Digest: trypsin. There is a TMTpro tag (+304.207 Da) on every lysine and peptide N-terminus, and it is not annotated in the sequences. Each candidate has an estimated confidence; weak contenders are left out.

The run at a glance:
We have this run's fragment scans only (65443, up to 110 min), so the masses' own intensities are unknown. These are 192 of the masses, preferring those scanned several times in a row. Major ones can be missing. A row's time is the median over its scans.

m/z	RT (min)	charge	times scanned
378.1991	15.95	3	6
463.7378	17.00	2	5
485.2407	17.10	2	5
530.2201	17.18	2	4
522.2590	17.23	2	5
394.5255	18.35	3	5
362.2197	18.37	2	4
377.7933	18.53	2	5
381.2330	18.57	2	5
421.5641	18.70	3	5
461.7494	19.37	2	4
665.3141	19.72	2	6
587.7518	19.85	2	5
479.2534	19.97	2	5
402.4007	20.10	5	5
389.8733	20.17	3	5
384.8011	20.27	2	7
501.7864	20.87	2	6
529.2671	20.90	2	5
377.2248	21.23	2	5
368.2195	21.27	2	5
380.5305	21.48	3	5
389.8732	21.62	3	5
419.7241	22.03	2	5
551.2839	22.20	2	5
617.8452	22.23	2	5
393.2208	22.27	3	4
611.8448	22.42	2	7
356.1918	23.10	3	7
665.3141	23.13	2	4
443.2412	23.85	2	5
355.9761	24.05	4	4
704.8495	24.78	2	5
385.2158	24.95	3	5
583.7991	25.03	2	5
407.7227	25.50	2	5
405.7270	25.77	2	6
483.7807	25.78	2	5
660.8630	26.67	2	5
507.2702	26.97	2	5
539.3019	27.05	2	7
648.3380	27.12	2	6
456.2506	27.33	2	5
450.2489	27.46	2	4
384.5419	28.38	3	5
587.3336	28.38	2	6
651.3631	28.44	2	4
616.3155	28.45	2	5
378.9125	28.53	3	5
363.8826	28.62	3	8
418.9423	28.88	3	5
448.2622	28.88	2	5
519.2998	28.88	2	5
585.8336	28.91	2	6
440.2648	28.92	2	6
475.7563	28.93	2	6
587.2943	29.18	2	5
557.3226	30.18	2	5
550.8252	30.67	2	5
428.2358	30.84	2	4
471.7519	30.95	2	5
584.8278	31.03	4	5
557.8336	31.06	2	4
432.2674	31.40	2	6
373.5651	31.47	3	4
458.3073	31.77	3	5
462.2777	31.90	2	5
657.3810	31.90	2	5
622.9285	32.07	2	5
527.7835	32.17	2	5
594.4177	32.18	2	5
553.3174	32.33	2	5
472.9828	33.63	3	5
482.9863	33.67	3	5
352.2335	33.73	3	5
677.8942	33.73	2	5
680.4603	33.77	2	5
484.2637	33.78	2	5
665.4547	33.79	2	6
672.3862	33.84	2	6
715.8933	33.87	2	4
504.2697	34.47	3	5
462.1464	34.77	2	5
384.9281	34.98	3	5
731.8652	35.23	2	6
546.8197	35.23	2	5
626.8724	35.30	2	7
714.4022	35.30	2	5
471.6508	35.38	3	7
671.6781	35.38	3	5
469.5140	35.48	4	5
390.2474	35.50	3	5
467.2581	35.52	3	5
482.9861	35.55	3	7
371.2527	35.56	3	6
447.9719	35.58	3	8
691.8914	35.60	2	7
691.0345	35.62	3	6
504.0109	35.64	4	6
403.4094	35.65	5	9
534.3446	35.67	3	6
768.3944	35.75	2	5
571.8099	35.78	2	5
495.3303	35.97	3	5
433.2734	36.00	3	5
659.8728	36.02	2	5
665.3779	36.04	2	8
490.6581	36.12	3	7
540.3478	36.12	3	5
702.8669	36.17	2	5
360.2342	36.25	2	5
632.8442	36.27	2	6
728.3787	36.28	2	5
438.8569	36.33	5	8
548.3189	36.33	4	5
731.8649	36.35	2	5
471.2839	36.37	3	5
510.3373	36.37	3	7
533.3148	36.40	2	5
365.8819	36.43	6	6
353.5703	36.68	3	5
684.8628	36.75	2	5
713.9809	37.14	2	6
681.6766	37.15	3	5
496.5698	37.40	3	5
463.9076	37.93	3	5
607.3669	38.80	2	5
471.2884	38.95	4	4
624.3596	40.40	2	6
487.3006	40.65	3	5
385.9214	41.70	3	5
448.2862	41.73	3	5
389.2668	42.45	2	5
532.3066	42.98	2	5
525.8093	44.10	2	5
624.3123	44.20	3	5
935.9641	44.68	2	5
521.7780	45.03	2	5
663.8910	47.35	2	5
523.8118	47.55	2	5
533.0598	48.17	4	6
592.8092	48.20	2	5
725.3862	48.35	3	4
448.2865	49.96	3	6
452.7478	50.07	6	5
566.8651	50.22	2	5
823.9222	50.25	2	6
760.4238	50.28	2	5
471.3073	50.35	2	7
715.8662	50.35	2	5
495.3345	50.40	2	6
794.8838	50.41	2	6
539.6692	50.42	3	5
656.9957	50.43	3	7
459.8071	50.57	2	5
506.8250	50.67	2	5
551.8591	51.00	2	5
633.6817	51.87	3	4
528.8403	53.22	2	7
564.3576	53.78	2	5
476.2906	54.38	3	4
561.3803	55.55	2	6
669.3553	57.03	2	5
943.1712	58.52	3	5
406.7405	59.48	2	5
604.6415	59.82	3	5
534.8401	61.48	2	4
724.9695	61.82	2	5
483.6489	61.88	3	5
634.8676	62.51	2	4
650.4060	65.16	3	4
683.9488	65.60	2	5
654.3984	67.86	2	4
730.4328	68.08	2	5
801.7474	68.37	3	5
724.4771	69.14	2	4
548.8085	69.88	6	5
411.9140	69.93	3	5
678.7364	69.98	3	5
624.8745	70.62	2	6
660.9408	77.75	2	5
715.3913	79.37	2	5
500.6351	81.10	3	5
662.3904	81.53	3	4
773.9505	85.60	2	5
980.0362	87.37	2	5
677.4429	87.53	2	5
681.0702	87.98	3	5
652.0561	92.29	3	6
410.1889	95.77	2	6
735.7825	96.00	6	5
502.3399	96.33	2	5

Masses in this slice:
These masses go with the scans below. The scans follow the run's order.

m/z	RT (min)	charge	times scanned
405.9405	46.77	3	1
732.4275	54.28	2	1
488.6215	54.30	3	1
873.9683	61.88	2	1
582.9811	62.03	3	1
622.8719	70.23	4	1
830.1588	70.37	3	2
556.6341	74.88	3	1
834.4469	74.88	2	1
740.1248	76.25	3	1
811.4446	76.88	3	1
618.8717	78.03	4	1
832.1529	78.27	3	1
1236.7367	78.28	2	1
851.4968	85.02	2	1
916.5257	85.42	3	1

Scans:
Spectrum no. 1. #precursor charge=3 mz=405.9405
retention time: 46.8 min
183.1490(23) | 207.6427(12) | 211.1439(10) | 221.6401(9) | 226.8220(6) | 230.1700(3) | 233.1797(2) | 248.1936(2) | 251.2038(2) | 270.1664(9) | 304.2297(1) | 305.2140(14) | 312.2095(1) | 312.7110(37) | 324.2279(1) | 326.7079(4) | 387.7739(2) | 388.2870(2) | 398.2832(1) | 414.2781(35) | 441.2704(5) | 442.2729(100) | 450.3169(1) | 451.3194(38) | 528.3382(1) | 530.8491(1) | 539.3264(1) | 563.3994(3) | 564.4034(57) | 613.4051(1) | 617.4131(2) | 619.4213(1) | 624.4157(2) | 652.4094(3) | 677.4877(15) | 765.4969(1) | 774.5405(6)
Best candidate: no peptide assigned

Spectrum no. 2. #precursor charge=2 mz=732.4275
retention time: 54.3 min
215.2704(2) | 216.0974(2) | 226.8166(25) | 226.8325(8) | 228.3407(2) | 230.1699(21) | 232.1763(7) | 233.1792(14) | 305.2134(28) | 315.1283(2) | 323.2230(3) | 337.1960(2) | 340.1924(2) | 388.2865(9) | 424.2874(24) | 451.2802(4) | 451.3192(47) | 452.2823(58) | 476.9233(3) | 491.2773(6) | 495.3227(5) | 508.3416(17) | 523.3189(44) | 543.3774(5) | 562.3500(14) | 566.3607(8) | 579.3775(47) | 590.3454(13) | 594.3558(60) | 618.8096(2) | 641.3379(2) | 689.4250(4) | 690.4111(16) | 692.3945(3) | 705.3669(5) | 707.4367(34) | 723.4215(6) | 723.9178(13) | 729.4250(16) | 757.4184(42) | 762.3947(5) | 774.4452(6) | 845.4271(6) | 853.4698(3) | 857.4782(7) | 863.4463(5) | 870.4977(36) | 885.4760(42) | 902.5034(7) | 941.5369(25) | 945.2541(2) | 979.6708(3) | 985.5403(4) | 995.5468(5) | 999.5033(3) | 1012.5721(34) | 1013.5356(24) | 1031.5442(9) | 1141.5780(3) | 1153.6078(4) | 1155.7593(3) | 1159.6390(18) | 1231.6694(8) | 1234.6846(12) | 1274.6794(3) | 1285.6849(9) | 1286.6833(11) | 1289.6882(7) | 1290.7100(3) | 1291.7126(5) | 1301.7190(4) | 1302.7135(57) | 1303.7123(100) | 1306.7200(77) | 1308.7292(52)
Best candidate: FAAYQQK
Match probability: 99%
Peaks accounted for:
451.3192	y1 +K
579.3775	y2 +Q
707.4367	y3 +Q
870.4977	y4 +Y
941.5369	y5 +A
1012.5721	y6 +A
452.2823	b1 +F
523.3189	b2 +A
594.3558	b3 +A
757.4184	b4 +Y
885.4760	b5 +Q
1013.5356	b6 +Q
562.3500	y2-NH3
689.4250	y3-H2O
690.4111	y3-NH3
853.4698	y4-NH3
424.2874	a1
495.3227	a2
566.3607	a3
729.4250	a4
857.4782	a5
985.5403	a6
723.4215	precursor-H2O++
723.9178	precursor-NH3++
305.2134	tag ion

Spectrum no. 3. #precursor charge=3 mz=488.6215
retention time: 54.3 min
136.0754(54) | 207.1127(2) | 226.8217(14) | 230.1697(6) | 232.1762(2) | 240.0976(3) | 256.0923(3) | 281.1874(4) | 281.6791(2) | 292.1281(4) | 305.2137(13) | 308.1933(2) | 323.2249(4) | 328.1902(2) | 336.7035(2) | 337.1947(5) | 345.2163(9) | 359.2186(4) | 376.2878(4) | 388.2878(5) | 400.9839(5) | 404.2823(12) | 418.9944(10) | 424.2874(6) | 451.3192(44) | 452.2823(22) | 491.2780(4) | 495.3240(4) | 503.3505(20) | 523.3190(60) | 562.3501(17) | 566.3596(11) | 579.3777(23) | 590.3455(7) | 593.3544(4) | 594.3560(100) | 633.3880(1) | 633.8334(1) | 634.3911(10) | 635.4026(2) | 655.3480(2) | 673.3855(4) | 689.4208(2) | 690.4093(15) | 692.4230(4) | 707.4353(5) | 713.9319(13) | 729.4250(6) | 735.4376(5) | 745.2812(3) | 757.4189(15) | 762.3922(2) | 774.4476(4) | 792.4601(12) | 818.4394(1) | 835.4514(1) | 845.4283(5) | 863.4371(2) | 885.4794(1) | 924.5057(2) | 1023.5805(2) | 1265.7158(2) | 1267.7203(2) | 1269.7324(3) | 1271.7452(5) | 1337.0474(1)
Same neutral mass as scan 2, at another charge and at about the same time. The peaks in common include that scan's b1, b2, b3, b4, b5, y1, y2 and y3.
Best candidate: FAAYQQK
Match probability: 99%
Peaks accounted for:
451.3192	y1 +K
579.3777	y2 +Q
707.4353	y3 +Q
452.2823	b1 +F
523.3190	b2 +A
594.3560	b3 +A
757.4189	b4 +Y
885.4794	b5 +Q
562.3501	y2-NH3
281.6791	y2-NH3++
689.4208	y3-H2O
690.4093	y3-NH3
924.5057	y5-NH3
424.2874	a1
495.3240	a2
566.3596	a3
729.4250	a4
292.1281	int. YQ
136.0754	imm Y
305.2137	tag ion

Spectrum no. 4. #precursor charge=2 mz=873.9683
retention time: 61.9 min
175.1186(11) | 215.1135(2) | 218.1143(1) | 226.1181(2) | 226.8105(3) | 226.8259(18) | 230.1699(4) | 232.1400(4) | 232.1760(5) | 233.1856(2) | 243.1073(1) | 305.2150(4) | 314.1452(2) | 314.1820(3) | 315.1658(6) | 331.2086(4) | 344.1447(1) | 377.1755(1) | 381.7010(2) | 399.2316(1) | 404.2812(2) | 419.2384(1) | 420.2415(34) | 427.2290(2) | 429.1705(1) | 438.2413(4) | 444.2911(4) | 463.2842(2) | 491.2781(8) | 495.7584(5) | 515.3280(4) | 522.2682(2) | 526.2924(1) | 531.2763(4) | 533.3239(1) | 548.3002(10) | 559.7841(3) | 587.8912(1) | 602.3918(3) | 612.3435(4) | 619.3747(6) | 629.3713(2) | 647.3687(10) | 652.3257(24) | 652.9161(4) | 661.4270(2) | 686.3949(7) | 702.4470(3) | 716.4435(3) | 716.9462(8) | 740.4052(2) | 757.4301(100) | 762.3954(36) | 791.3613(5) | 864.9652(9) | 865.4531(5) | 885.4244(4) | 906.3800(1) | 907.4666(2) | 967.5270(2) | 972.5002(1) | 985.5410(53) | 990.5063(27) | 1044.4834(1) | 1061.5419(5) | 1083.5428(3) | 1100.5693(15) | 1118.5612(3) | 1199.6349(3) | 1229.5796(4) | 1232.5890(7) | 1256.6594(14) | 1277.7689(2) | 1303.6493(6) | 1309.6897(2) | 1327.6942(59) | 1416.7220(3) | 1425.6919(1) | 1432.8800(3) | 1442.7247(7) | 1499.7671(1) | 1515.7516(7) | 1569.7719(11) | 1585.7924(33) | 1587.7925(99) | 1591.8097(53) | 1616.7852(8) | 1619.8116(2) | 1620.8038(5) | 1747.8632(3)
Best candidate: DAGVDIDAGNALVGR
Match probability: 99%
Peaks accounted for:
175.1186	y1 +R
232.1400	y2 +G
331.2086	y3 +V
444.2911	y4 +L
515.3280	y5 +A
629.3713	y6 +N
686.3949	y7 +G
757.4301	y8 +A
985.5410	y10 +ID
1100.5693	y11 +D
1199.6349	y12 +V
1256.6594	y13 +G
1327.6942	y14 +A
420.2415	b1 +D
491.2781	b2 +A
548.3002	b3 +G
647.3687	b4 +V
762.3954	b5 +D
990.5063	b7 +ID
1061.5419	b8 +A
1118.5612	b9 +G
1303.6493	b11 +NA
1416.7220	b12 +L
215.1135	y2-NH3
314.1820	y3-NH3
612.3435	y6-NH3
740.4052	y8-NH3
967.5270	y10-H2O
1083.5428	y11-NH3
1309.6897	y14-H2O
972.5002	b7-H2O
463.2842	a2
619.3747	a4
864.9652	precursor-H2O++
865.4531	precursor-NH3++
243.1073	int. AGN
314.1452	int. AGNA
344.1447	int. DID
305.2150	tag ion

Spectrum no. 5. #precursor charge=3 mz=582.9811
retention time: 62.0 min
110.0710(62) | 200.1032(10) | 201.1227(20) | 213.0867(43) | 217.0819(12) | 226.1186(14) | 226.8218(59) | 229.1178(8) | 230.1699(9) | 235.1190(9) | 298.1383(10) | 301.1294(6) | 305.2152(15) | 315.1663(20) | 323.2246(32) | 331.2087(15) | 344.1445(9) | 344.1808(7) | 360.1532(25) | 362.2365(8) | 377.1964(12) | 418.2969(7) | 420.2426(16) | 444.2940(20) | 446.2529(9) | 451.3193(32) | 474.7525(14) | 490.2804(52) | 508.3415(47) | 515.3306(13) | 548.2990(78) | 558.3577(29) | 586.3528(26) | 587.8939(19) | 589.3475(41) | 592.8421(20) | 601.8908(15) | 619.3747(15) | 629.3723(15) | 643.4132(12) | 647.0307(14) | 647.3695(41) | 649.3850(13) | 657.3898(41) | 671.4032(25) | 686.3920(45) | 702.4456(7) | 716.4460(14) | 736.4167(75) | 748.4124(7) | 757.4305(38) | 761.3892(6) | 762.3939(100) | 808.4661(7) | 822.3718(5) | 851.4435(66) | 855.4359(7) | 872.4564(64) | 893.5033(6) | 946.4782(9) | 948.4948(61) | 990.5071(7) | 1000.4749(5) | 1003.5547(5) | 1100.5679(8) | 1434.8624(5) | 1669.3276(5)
Same neutral mass as scan 4, at another charge and at about the same time. The peaks in common include that scan's b7, y3, y4, y5, y6, y7, y8 and y11.
Best candidate: DAGVDIDAGNALVGR
Match probability: 99%
Peaks accounted for:
331.2087	y3 +VGR
444.2940	y4 +L
515.3306	y5 +A
629.3723	y6 +N
686.3920	y7 +G
757.4305	y8 +A
872.4564	y9 +D
1100.5679	y11 +DI
420.2426	b1 +D
548.2990	b3 +AG
647.3695	b4 +V
762.3939	b5 +D
990.5071	b7 +ID
855.4359	y9-NH3
619.3747	a4
344.1445	int. DID
305.2152	tag ion

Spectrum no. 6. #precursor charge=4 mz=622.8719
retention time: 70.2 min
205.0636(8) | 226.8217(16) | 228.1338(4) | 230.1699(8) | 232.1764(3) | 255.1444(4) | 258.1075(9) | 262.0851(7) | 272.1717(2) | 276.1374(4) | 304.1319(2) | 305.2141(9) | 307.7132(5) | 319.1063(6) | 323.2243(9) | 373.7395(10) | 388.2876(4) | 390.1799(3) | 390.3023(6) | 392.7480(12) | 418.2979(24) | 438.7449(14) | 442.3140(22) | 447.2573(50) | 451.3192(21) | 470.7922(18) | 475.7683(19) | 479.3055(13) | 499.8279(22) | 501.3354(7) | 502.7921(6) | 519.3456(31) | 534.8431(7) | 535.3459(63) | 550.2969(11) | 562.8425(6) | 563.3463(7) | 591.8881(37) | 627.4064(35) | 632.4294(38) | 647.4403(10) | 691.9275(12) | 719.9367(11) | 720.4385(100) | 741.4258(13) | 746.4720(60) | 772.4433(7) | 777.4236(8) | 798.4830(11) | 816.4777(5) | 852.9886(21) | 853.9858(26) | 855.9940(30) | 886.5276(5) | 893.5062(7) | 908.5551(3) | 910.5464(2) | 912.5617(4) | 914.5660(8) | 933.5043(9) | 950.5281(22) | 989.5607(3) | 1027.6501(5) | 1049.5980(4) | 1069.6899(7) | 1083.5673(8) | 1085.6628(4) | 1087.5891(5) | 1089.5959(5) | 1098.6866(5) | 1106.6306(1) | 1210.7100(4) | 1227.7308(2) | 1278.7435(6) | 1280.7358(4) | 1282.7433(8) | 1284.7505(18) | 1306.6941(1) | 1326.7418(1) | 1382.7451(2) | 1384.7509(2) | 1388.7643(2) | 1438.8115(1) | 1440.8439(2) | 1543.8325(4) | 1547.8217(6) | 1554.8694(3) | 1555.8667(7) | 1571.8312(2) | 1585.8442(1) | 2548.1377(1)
Best candidate: ITLNM(+15.99)GVGEAIADKK
Match probability: 99%
Peaks accounted for:
451.3192	y1 +K
442.3140	y2++ +K
499.8279	y3++ +D
1069.6899	y4 +A
535.3459	y4++
591.8881	y5++ +I
627.4064	y6++ +A
691.9275	y7++ +E
720.4385	y8++ +G
798.4830	y10++ +GV
418.2979	b1 +I
519.3456	b2 +T
632.4294	b3 +L
746.4720	b4 +N
893.5062	b5 +M(+15.99)
950.5281	b6 +G
1049.5980	b7 +V
1306.6941	b10 +GEA
501.3354	b2-H2O
886.5276	b6-CH4SO
933.5043	b6-NH3
1089.5959	b8-NH3
390.3023	a1
205.0636	int. M(+15.99)G
228.1338	int. LN
258.1075	int. GEA
262.0851	int. NM(+15.99)
304.1319	int. M(+15.99)GV
319.1063	int. NM(+15.99)G
305.2141	tag ion

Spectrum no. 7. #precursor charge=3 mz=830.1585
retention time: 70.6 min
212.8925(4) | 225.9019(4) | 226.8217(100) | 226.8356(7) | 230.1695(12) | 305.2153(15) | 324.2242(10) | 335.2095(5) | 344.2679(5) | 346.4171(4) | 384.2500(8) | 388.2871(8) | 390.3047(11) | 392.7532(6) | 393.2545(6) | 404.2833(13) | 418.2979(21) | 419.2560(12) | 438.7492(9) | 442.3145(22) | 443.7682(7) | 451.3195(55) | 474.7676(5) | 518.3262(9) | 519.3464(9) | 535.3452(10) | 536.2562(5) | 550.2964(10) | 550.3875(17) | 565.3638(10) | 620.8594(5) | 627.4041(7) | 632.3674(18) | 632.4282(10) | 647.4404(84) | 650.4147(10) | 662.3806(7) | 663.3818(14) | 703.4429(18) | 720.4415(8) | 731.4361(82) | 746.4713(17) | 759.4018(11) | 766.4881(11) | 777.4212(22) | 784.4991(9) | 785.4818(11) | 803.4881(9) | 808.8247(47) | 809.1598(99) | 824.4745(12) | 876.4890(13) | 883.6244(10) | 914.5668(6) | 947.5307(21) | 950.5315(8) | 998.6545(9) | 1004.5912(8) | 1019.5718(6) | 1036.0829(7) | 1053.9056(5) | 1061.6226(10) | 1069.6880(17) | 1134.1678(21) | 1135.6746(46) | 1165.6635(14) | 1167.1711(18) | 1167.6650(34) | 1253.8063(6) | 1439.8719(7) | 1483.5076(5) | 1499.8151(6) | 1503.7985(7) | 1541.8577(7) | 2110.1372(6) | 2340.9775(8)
Same neutral mass as scan 6, in a different charge state and at about the same time. The peaks in common include that scan's b4, b6, y1, y2++, y4, y4++, y6++ and y8++.
Best candidate: ITLNM(+15.99)GVGEAIADKK
Match probability: 99%
Peaks accounted for:
451.3195	y1 +K
883.6244	y2 +K
442.3145	y2++
998.6545	y3 +D
1069.6880	y4 +A
535.3452	y4++
1253.8063	y6 +AI
627.4041	y6++
1439.8719	y8 +GE
720.4415	y8++
1036.0829	y14++
418.2979	b1 +I
519.3464	b2 +T
632.4282	b3 +L
746.4713	b4 +N
950.5315	b6 +M(+15.99)G
1019.5718	b14++
876.4890	b5-NH3
1541.8577	b13-CH4SO
390.3047	a1
808.8247	precursor-CH4SO+++
824.4745	precursor-NH3+++
305.2153	tag ion
809.1598	precursor-CH4SO+++ iso1

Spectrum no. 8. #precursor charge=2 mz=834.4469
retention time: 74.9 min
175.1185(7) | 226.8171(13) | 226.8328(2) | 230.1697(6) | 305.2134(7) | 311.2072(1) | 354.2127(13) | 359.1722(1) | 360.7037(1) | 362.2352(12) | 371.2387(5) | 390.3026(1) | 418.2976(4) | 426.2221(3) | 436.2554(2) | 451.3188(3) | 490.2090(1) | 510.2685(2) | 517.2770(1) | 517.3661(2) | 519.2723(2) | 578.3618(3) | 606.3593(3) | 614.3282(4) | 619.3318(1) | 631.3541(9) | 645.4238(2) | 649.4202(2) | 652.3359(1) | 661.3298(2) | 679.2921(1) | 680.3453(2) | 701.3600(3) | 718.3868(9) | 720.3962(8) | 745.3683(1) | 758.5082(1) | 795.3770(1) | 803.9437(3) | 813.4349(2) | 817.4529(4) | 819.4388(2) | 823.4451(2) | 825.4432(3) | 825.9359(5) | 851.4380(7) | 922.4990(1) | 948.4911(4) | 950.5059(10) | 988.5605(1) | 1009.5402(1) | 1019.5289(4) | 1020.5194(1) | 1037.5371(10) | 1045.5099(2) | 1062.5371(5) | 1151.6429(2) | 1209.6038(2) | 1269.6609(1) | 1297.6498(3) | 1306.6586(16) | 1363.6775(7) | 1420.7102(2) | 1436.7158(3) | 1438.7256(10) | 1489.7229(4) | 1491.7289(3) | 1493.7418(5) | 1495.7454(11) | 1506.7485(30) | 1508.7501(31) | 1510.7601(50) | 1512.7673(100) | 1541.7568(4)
Best candidate: GPFNMVSPYPVR
Match probability: 99%
Peaks accounted for:
175.1185	y1 +R
371.2387	y3 +PV
631.3541	y5 +PY
718.3868	y6 +S
817.4529	y7 +V
948.4911	y8 +M
1062.5371	y9 +N
1209.6038	y10 +F
1306.6586	y11 +P
362.2352	b1 +G
606.3593	b3 +PF
720.3962	b4 +N
851.4380	b5 +M
950.5059	b6 +V
1037.5371	b7 +S
1297.6498	b9 +PY
354.2127	y3-NH3
517.2770	y4-NH3
614.3282	y5-NH3
701.3600	y6-NH3
1045.5099	y9-NH3
1019.5289	b7-H2O
1020.5194	b7-NH3
578.3618	a3
823.4451	a5
1009.5402	a7
1269.6609	a9
825.4432	precursor-H2O++
825.9359	precursor-NH3++
359.1722	int. PFN
490.2090	int. PFNM
305.2134	tag ion

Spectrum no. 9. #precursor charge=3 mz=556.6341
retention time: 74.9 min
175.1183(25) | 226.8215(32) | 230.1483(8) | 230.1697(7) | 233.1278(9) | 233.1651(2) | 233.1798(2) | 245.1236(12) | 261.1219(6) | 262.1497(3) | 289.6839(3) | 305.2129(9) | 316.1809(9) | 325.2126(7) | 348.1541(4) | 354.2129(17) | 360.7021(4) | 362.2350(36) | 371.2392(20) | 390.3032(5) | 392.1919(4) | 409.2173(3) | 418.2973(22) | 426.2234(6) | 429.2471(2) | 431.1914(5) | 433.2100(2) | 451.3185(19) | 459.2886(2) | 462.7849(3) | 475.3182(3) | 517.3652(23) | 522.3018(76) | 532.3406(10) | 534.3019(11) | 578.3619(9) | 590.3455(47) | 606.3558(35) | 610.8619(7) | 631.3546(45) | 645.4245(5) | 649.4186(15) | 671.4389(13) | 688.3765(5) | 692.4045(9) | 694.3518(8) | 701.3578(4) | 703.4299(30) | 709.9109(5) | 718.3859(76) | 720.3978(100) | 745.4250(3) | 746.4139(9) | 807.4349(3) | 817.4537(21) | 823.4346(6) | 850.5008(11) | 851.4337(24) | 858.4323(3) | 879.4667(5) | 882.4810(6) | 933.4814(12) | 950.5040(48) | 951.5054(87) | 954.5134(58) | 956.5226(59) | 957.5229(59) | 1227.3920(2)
The same neutral mass as scan 8, at another charge and at about the same time. Shared peaks include that scan's b4, b5, b6, y1, y3, y5, y6 and y7.
Best candidate: GPFNMVSPYPVR
Match probability: 99%
Peaks accounted for:
175.1183	y1 +R
371.2392	y3 +PV
534.3019	y4 +Y
631.3546	y5 +P
316.1809	y5++
718.3859	y6 +S
817.4537	y7 +V
362.2350	b1 +G
459.2886	b2 +P
606.3558	b3 +F
720.3978	b4 +N
851.4337	b5 +M
950.5040	b6 +V
354.2129	y3-NH3
701.3578	y6-NH3
933.4814	b6-NH3
578.3619	a3
692.4045	a4
348.1541	int. SPY
305.2129	tag ion

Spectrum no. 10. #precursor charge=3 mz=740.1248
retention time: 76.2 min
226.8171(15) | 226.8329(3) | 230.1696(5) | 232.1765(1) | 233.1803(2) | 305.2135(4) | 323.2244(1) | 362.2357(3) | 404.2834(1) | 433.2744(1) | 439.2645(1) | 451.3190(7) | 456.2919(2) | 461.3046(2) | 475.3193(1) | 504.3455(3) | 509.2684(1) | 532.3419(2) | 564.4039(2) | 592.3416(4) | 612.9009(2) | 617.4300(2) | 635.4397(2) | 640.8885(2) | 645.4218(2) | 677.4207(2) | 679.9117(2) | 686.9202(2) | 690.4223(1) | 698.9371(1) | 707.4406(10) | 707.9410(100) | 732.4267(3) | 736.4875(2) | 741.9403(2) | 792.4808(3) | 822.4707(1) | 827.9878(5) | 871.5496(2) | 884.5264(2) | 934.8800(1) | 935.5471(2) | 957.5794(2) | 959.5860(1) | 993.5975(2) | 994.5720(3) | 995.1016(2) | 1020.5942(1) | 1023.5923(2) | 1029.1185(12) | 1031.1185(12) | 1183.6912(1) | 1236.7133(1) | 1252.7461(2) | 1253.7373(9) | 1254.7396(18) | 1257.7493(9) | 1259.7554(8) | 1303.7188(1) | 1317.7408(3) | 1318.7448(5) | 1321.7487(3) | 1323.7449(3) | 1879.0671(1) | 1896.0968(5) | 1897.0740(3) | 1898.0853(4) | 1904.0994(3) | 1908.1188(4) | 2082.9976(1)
Best candidate: GLGIFKEETAIK
Match probability: 90%
Peaks accounted for:
451.3190	y1 +K
564.4039	y2 +I
635.4397	y3 +A
736.4875	y4 +T
994.5720	y6 +EE
362.2357	b1 +G
475.3193	b2 +L
532.3419	b3 +G
645.4218	b4 +I
612.9009	b6++ +FK
677.4207	b7++ +E
741.9403	b8++ +E
827.9878	b10++ +TA
884.5264	b11++ +I
617.4300	y3-H2O
504.3455	a3
305.2135	tag ion

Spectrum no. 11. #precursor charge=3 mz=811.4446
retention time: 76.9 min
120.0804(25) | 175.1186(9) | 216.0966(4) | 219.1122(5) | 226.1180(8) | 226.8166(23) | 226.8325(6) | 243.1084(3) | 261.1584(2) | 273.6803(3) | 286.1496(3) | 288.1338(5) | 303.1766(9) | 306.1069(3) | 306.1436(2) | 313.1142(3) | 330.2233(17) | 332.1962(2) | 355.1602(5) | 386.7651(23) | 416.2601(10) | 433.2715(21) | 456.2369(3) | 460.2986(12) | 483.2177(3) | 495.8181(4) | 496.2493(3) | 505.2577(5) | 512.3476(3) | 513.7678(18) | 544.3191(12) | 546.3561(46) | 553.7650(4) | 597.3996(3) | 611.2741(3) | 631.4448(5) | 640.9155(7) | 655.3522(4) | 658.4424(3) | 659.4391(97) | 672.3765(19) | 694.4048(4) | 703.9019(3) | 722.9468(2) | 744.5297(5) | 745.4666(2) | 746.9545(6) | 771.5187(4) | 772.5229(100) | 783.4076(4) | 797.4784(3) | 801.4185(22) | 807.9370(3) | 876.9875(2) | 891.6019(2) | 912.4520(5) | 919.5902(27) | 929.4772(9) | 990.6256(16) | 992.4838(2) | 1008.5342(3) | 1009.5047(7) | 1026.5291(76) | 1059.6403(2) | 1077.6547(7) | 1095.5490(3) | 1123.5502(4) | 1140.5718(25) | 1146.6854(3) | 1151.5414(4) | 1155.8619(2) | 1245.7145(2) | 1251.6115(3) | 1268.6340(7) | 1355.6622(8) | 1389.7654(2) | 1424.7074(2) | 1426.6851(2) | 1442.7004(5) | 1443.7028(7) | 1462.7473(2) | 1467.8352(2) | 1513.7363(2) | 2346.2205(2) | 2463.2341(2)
Best candidate: QLLIFASSQNPQEQQLQR
Match probability: 99%
Peaks accounted for:
175.1186	y1 +R
303.1766	y2 +Q
416.2601	y3 +L
544.3191	y4 +Q
672.3765	y5 +Q
801.4185	y6 +E
929.4772	y7 +Q
1026.5291	y8 +P
513.7678	y8++
1140.5718	y9 +N
1268.6340	y10 +Q
1355.6622	y11 +S
1442.7004	y12 +S
1513.7363	y13 +A
433.2715	b1 +Q
546.3561	b2 +L
659.4391	b3 +L
772.5229	b4 +I
919.5902	b5 +F
990.6256	b6 +A
1077.6547	b7 +S
286.1496	y2-NH3
655.3522	y5-NH3
783.4076	y6-H2O
912.4520	y7-NH3
456.2369	y7-H2O++
1009.5047	y8-NH3
505.2577	y8-NH3++
1123.5502	y9-NH3
1251.6115	y10-NH3
1059.6403	b7-H2O
1146.6854	b8-H2O
1389.7654	b10-NH3
631.4448	a3
744.5297	a4
891.6019	a5
216.0966	int. SQ
219.1122	int. FA
226.1180	int. PQ
243.1084	int. QN
261.1584	int. IF
288.1338	int. FAS-H2O
306.1436	int. FAS
332.1962	int. IFA
355.1602	int. PQE
483.2177	int. PQEQ
611.2741	int. PQEQQ
120.0804	imm F
1443.7028	y12 iso1

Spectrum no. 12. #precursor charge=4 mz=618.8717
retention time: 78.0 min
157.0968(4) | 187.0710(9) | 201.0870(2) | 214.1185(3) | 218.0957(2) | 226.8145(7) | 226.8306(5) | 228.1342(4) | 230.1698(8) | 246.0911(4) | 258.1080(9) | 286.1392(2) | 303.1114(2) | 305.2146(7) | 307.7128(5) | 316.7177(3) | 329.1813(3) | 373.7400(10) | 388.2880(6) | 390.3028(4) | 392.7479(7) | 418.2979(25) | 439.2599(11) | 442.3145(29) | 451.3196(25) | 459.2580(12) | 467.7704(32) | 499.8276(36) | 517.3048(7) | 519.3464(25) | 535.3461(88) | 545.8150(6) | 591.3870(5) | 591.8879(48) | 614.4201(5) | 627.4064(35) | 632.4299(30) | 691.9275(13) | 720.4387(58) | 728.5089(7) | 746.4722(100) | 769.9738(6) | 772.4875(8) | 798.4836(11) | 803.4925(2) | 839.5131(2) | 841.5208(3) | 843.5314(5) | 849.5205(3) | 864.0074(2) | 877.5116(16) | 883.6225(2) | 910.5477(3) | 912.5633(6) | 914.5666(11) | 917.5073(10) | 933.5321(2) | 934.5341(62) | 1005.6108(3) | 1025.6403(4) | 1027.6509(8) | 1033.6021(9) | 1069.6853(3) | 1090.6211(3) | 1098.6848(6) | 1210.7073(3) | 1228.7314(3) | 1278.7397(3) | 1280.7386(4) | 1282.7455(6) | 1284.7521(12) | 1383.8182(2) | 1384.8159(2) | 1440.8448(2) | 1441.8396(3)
Compared with scan 7, this peptide measures about 16.00 Da lighter. Shared peaks include scan 7's b4, y1, y2, y2++, y4, y4++, y6++ and y8++. Shifted by that mass: that scan's b6 to 934.5341.
Best candidate: ITLNMGVGEAIADKK
Match probability: 99%
Peaks accounted for:
451.3196	y1 +K
883.6225	y2 +K
442.3145	y2++
499.8276	y3++ +D
1069.6853	y4 +A
535.3461	y4++
591.8879	y5++ +I
627.4064	y6++ +A
691.9275	y7++ +E
720.4387	y8++ +G
769.9738	y9++ +V
798.4836	y10++ +G
864.0074	y11++ +M
418.2979	b1 +I
519.3464	b2 +T
632.4299	b3 +L
746.4722	b4 +N
877.5116	b5 +M
934.5341	b6 +G
1033.6021	b7 +V
1090.6211	b8 +G
614.4201	b3-H2O
917.5073	b6-NH3
390.3028	a1
849.5205	a5
1005.6108	a7
157.0968	int. GV
187.0710	int. GE
201.0870	int. EA
214.1185	int. GVG
218.0957	int. NM-CO
228.1342	int. LN
246.0911	int. NM
258.1080	int. GEA
286.1392	int. VGE
303.1114	int. NMG
329.1813	int. TLN
305.2146	tag ion

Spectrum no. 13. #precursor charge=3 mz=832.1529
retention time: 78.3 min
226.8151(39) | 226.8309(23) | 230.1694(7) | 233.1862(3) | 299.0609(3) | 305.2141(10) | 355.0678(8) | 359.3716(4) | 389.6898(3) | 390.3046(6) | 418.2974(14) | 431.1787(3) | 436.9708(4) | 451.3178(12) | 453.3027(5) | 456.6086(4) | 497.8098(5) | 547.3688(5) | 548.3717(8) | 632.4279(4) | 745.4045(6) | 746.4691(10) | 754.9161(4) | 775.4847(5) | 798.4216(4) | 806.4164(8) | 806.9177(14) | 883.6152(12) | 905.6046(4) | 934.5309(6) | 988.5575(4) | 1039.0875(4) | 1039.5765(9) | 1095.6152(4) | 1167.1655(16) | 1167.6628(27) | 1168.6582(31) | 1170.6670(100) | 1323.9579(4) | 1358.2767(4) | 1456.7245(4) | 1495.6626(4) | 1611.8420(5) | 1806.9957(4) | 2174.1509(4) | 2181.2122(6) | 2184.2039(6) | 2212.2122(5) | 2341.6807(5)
Relative to scan 12, this peptide measures about 21.98 Da heavier. Shared peaks include scan 12's b1, b3, b4, b6, y1 and y2.
Best candidate: ITLNMGVGEAIADKK, carrying a sodium ion in place of a proton (+21.982 Da) at an undetermined site
Match probability: 90%
Peaks accounted for:
451.3178	y1 +K
883.6152	y2 +K
988.5575	y13++
1039.0875	y14++ +T
418.2974	b1 +I
632.4279	b3 +TL
746.4691	b4 +N
934.5309	b6 +MG
1611.8420	b13
390.3046	a1
305.2141	tag ion

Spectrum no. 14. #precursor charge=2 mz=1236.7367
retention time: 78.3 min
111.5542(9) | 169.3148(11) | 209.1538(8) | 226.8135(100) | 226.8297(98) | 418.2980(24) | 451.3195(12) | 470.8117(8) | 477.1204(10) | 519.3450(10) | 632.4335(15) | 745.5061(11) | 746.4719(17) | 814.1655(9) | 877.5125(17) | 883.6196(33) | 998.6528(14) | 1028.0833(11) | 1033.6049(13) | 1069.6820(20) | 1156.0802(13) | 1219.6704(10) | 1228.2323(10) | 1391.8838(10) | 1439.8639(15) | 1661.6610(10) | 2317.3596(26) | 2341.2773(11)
The same neutral mass as scan 12, in a different charge state and at about the same time. Shared peaks include that scan's b2, b3, b4, b5, b7, y1, y2 and y4.
Best candidate: ITLNMGVGEAIADKK
Match probability: 99%
Peaks accounted for:
451.3195	y1 +K
883.6196	y2 +K
998.6528	y3 +D
1069.6820	y4 +A
1439.8639	y8
1028.0833	y14++
418.2980	b1 +I
519.3450	b2 +T
632.4335	b3 +L
746.4719	b4 +N
877.5125	b5 +M
1033.6049	b7 +GV
1219.6704	b9 +GE
1228.2323	precursor-NH3++

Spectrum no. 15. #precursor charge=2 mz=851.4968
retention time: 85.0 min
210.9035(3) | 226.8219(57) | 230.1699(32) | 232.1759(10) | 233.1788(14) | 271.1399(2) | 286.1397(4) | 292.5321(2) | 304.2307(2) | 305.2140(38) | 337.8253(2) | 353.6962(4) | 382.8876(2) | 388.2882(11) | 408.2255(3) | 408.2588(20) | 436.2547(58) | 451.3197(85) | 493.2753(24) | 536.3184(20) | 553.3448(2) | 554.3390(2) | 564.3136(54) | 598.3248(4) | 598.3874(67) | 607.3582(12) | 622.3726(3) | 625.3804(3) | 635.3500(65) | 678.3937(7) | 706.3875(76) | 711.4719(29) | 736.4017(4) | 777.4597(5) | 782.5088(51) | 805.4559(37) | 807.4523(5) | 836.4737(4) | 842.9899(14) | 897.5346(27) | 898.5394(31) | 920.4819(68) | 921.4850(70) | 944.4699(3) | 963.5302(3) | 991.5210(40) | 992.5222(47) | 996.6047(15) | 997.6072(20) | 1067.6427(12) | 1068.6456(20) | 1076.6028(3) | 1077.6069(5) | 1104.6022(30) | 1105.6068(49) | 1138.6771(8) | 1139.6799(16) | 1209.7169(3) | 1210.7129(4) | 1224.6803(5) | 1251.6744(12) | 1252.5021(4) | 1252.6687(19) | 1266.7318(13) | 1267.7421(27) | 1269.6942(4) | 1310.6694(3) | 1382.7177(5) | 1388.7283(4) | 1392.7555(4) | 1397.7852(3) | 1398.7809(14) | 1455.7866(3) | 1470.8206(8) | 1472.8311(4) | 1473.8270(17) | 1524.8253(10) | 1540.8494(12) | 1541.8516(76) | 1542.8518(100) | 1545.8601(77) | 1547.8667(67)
Best candidate: MGAAAVDALFK
Match probability: 99%
Peaks accounted for:
451.3197	y1 +K
598.3874	y2 +F
711.4719	y3 +L
782.5088	y4 +A
897.5346	y5 +D
996.6047	y6 +V
1067.6427	y7 +A
1138.6771	y8 +A
1209.7169	y9 +A
1266.7318	y10 +G
436.2547	b1 +M
493.2753	b2 +G
564.3136	b3 +A
635.3500	b4 +A
706.3875	b5 +A
805.4559	b6 +V
920.4819	b7 +D
991.5210	b8 +A
1104.6022	b9 +L
1251.6744	b10 +F
408.2588	a1
536.3184	a3
607.3582	a4
678.3937	a5
777.4597	a6
963.5302	a8
1076.6028	a9
842.9899	precursor-NH3++
271.1399	int. GAAA
286.1397	int. AVD
305.2140	tag ion
898.5394	y5 iso1
921.4850	b7 iso1
992.5222	b8 iso1
1210.7129	y9 iso1

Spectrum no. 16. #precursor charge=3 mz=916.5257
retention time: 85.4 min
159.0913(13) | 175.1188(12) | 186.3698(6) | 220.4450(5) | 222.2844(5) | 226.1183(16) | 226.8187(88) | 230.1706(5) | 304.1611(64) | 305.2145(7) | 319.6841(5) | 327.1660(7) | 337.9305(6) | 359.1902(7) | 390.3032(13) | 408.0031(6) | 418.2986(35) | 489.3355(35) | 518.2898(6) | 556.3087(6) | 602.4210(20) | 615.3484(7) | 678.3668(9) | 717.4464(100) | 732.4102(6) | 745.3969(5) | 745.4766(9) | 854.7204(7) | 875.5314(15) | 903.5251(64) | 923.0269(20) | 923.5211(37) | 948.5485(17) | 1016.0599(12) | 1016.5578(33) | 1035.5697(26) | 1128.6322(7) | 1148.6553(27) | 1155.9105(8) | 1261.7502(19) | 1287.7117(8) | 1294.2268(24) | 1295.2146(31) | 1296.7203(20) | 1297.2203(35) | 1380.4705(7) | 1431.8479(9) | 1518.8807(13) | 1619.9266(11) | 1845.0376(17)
Best candidate: IAIDWPQTSGLILSPKDER
Match probability: 99%
Peaks accounted for:
175.1188	y1 +R
304.1611	y2 +E
948.5485	y5 +PKD
1035.5697	y6 +S
518.2898	y6++
1148.6553	y7 +L
1261.7502	y8 +I
1431.8479	y10 +GL
1518.8807	y11 +S
1619.9266	y12 +T
1845.0376	y14 +PQ
923.0269	y14++
1016.0599	y15++ +W
418.2986	b1 +I
489.3355	b2 +A
602.4210	b3 +I
717.4464	b4 +D
903.5251	b5 +W
1128.6322	b7 +PQ
390.3032	a1
875.5314	a5
226.1183	int. PQ
327.1660	int. PQT
359.1902	int. TSGL
159.0913	imm W
305.2145	tag ion
923.5211	y14++ iso1

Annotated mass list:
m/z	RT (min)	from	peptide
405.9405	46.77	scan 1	unlabelled
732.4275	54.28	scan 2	FAAYQQK
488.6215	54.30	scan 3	FAAYQQK
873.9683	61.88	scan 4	DAGVDIDAGNALVGR
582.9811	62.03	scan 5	DAGVDIDAGNALVGR
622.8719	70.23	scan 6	ITLNM(+15.99)GVGEAIADKK
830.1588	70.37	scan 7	ITLNM(+15.99)GVGEAIADKK
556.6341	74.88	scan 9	GPFNMVSPYPVR
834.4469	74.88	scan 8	GPFNMVSPYPVR
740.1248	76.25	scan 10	GLGIFKEETAIK
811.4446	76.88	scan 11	QLLIFASSQNPQEQQLQR
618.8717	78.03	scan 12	ITLNMGVGEAIADKK
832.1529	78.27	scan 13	ITLNMGVGEAIADKK, carrying a sodium ion in place of a proton (+21.982 Da) at an undetermined site
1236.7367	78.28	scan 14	ITLNMGVGEAIADKK
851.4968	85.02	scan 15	MGAAAVDALFK
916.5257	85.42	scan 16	IAIDWPQTSGLILSPKDER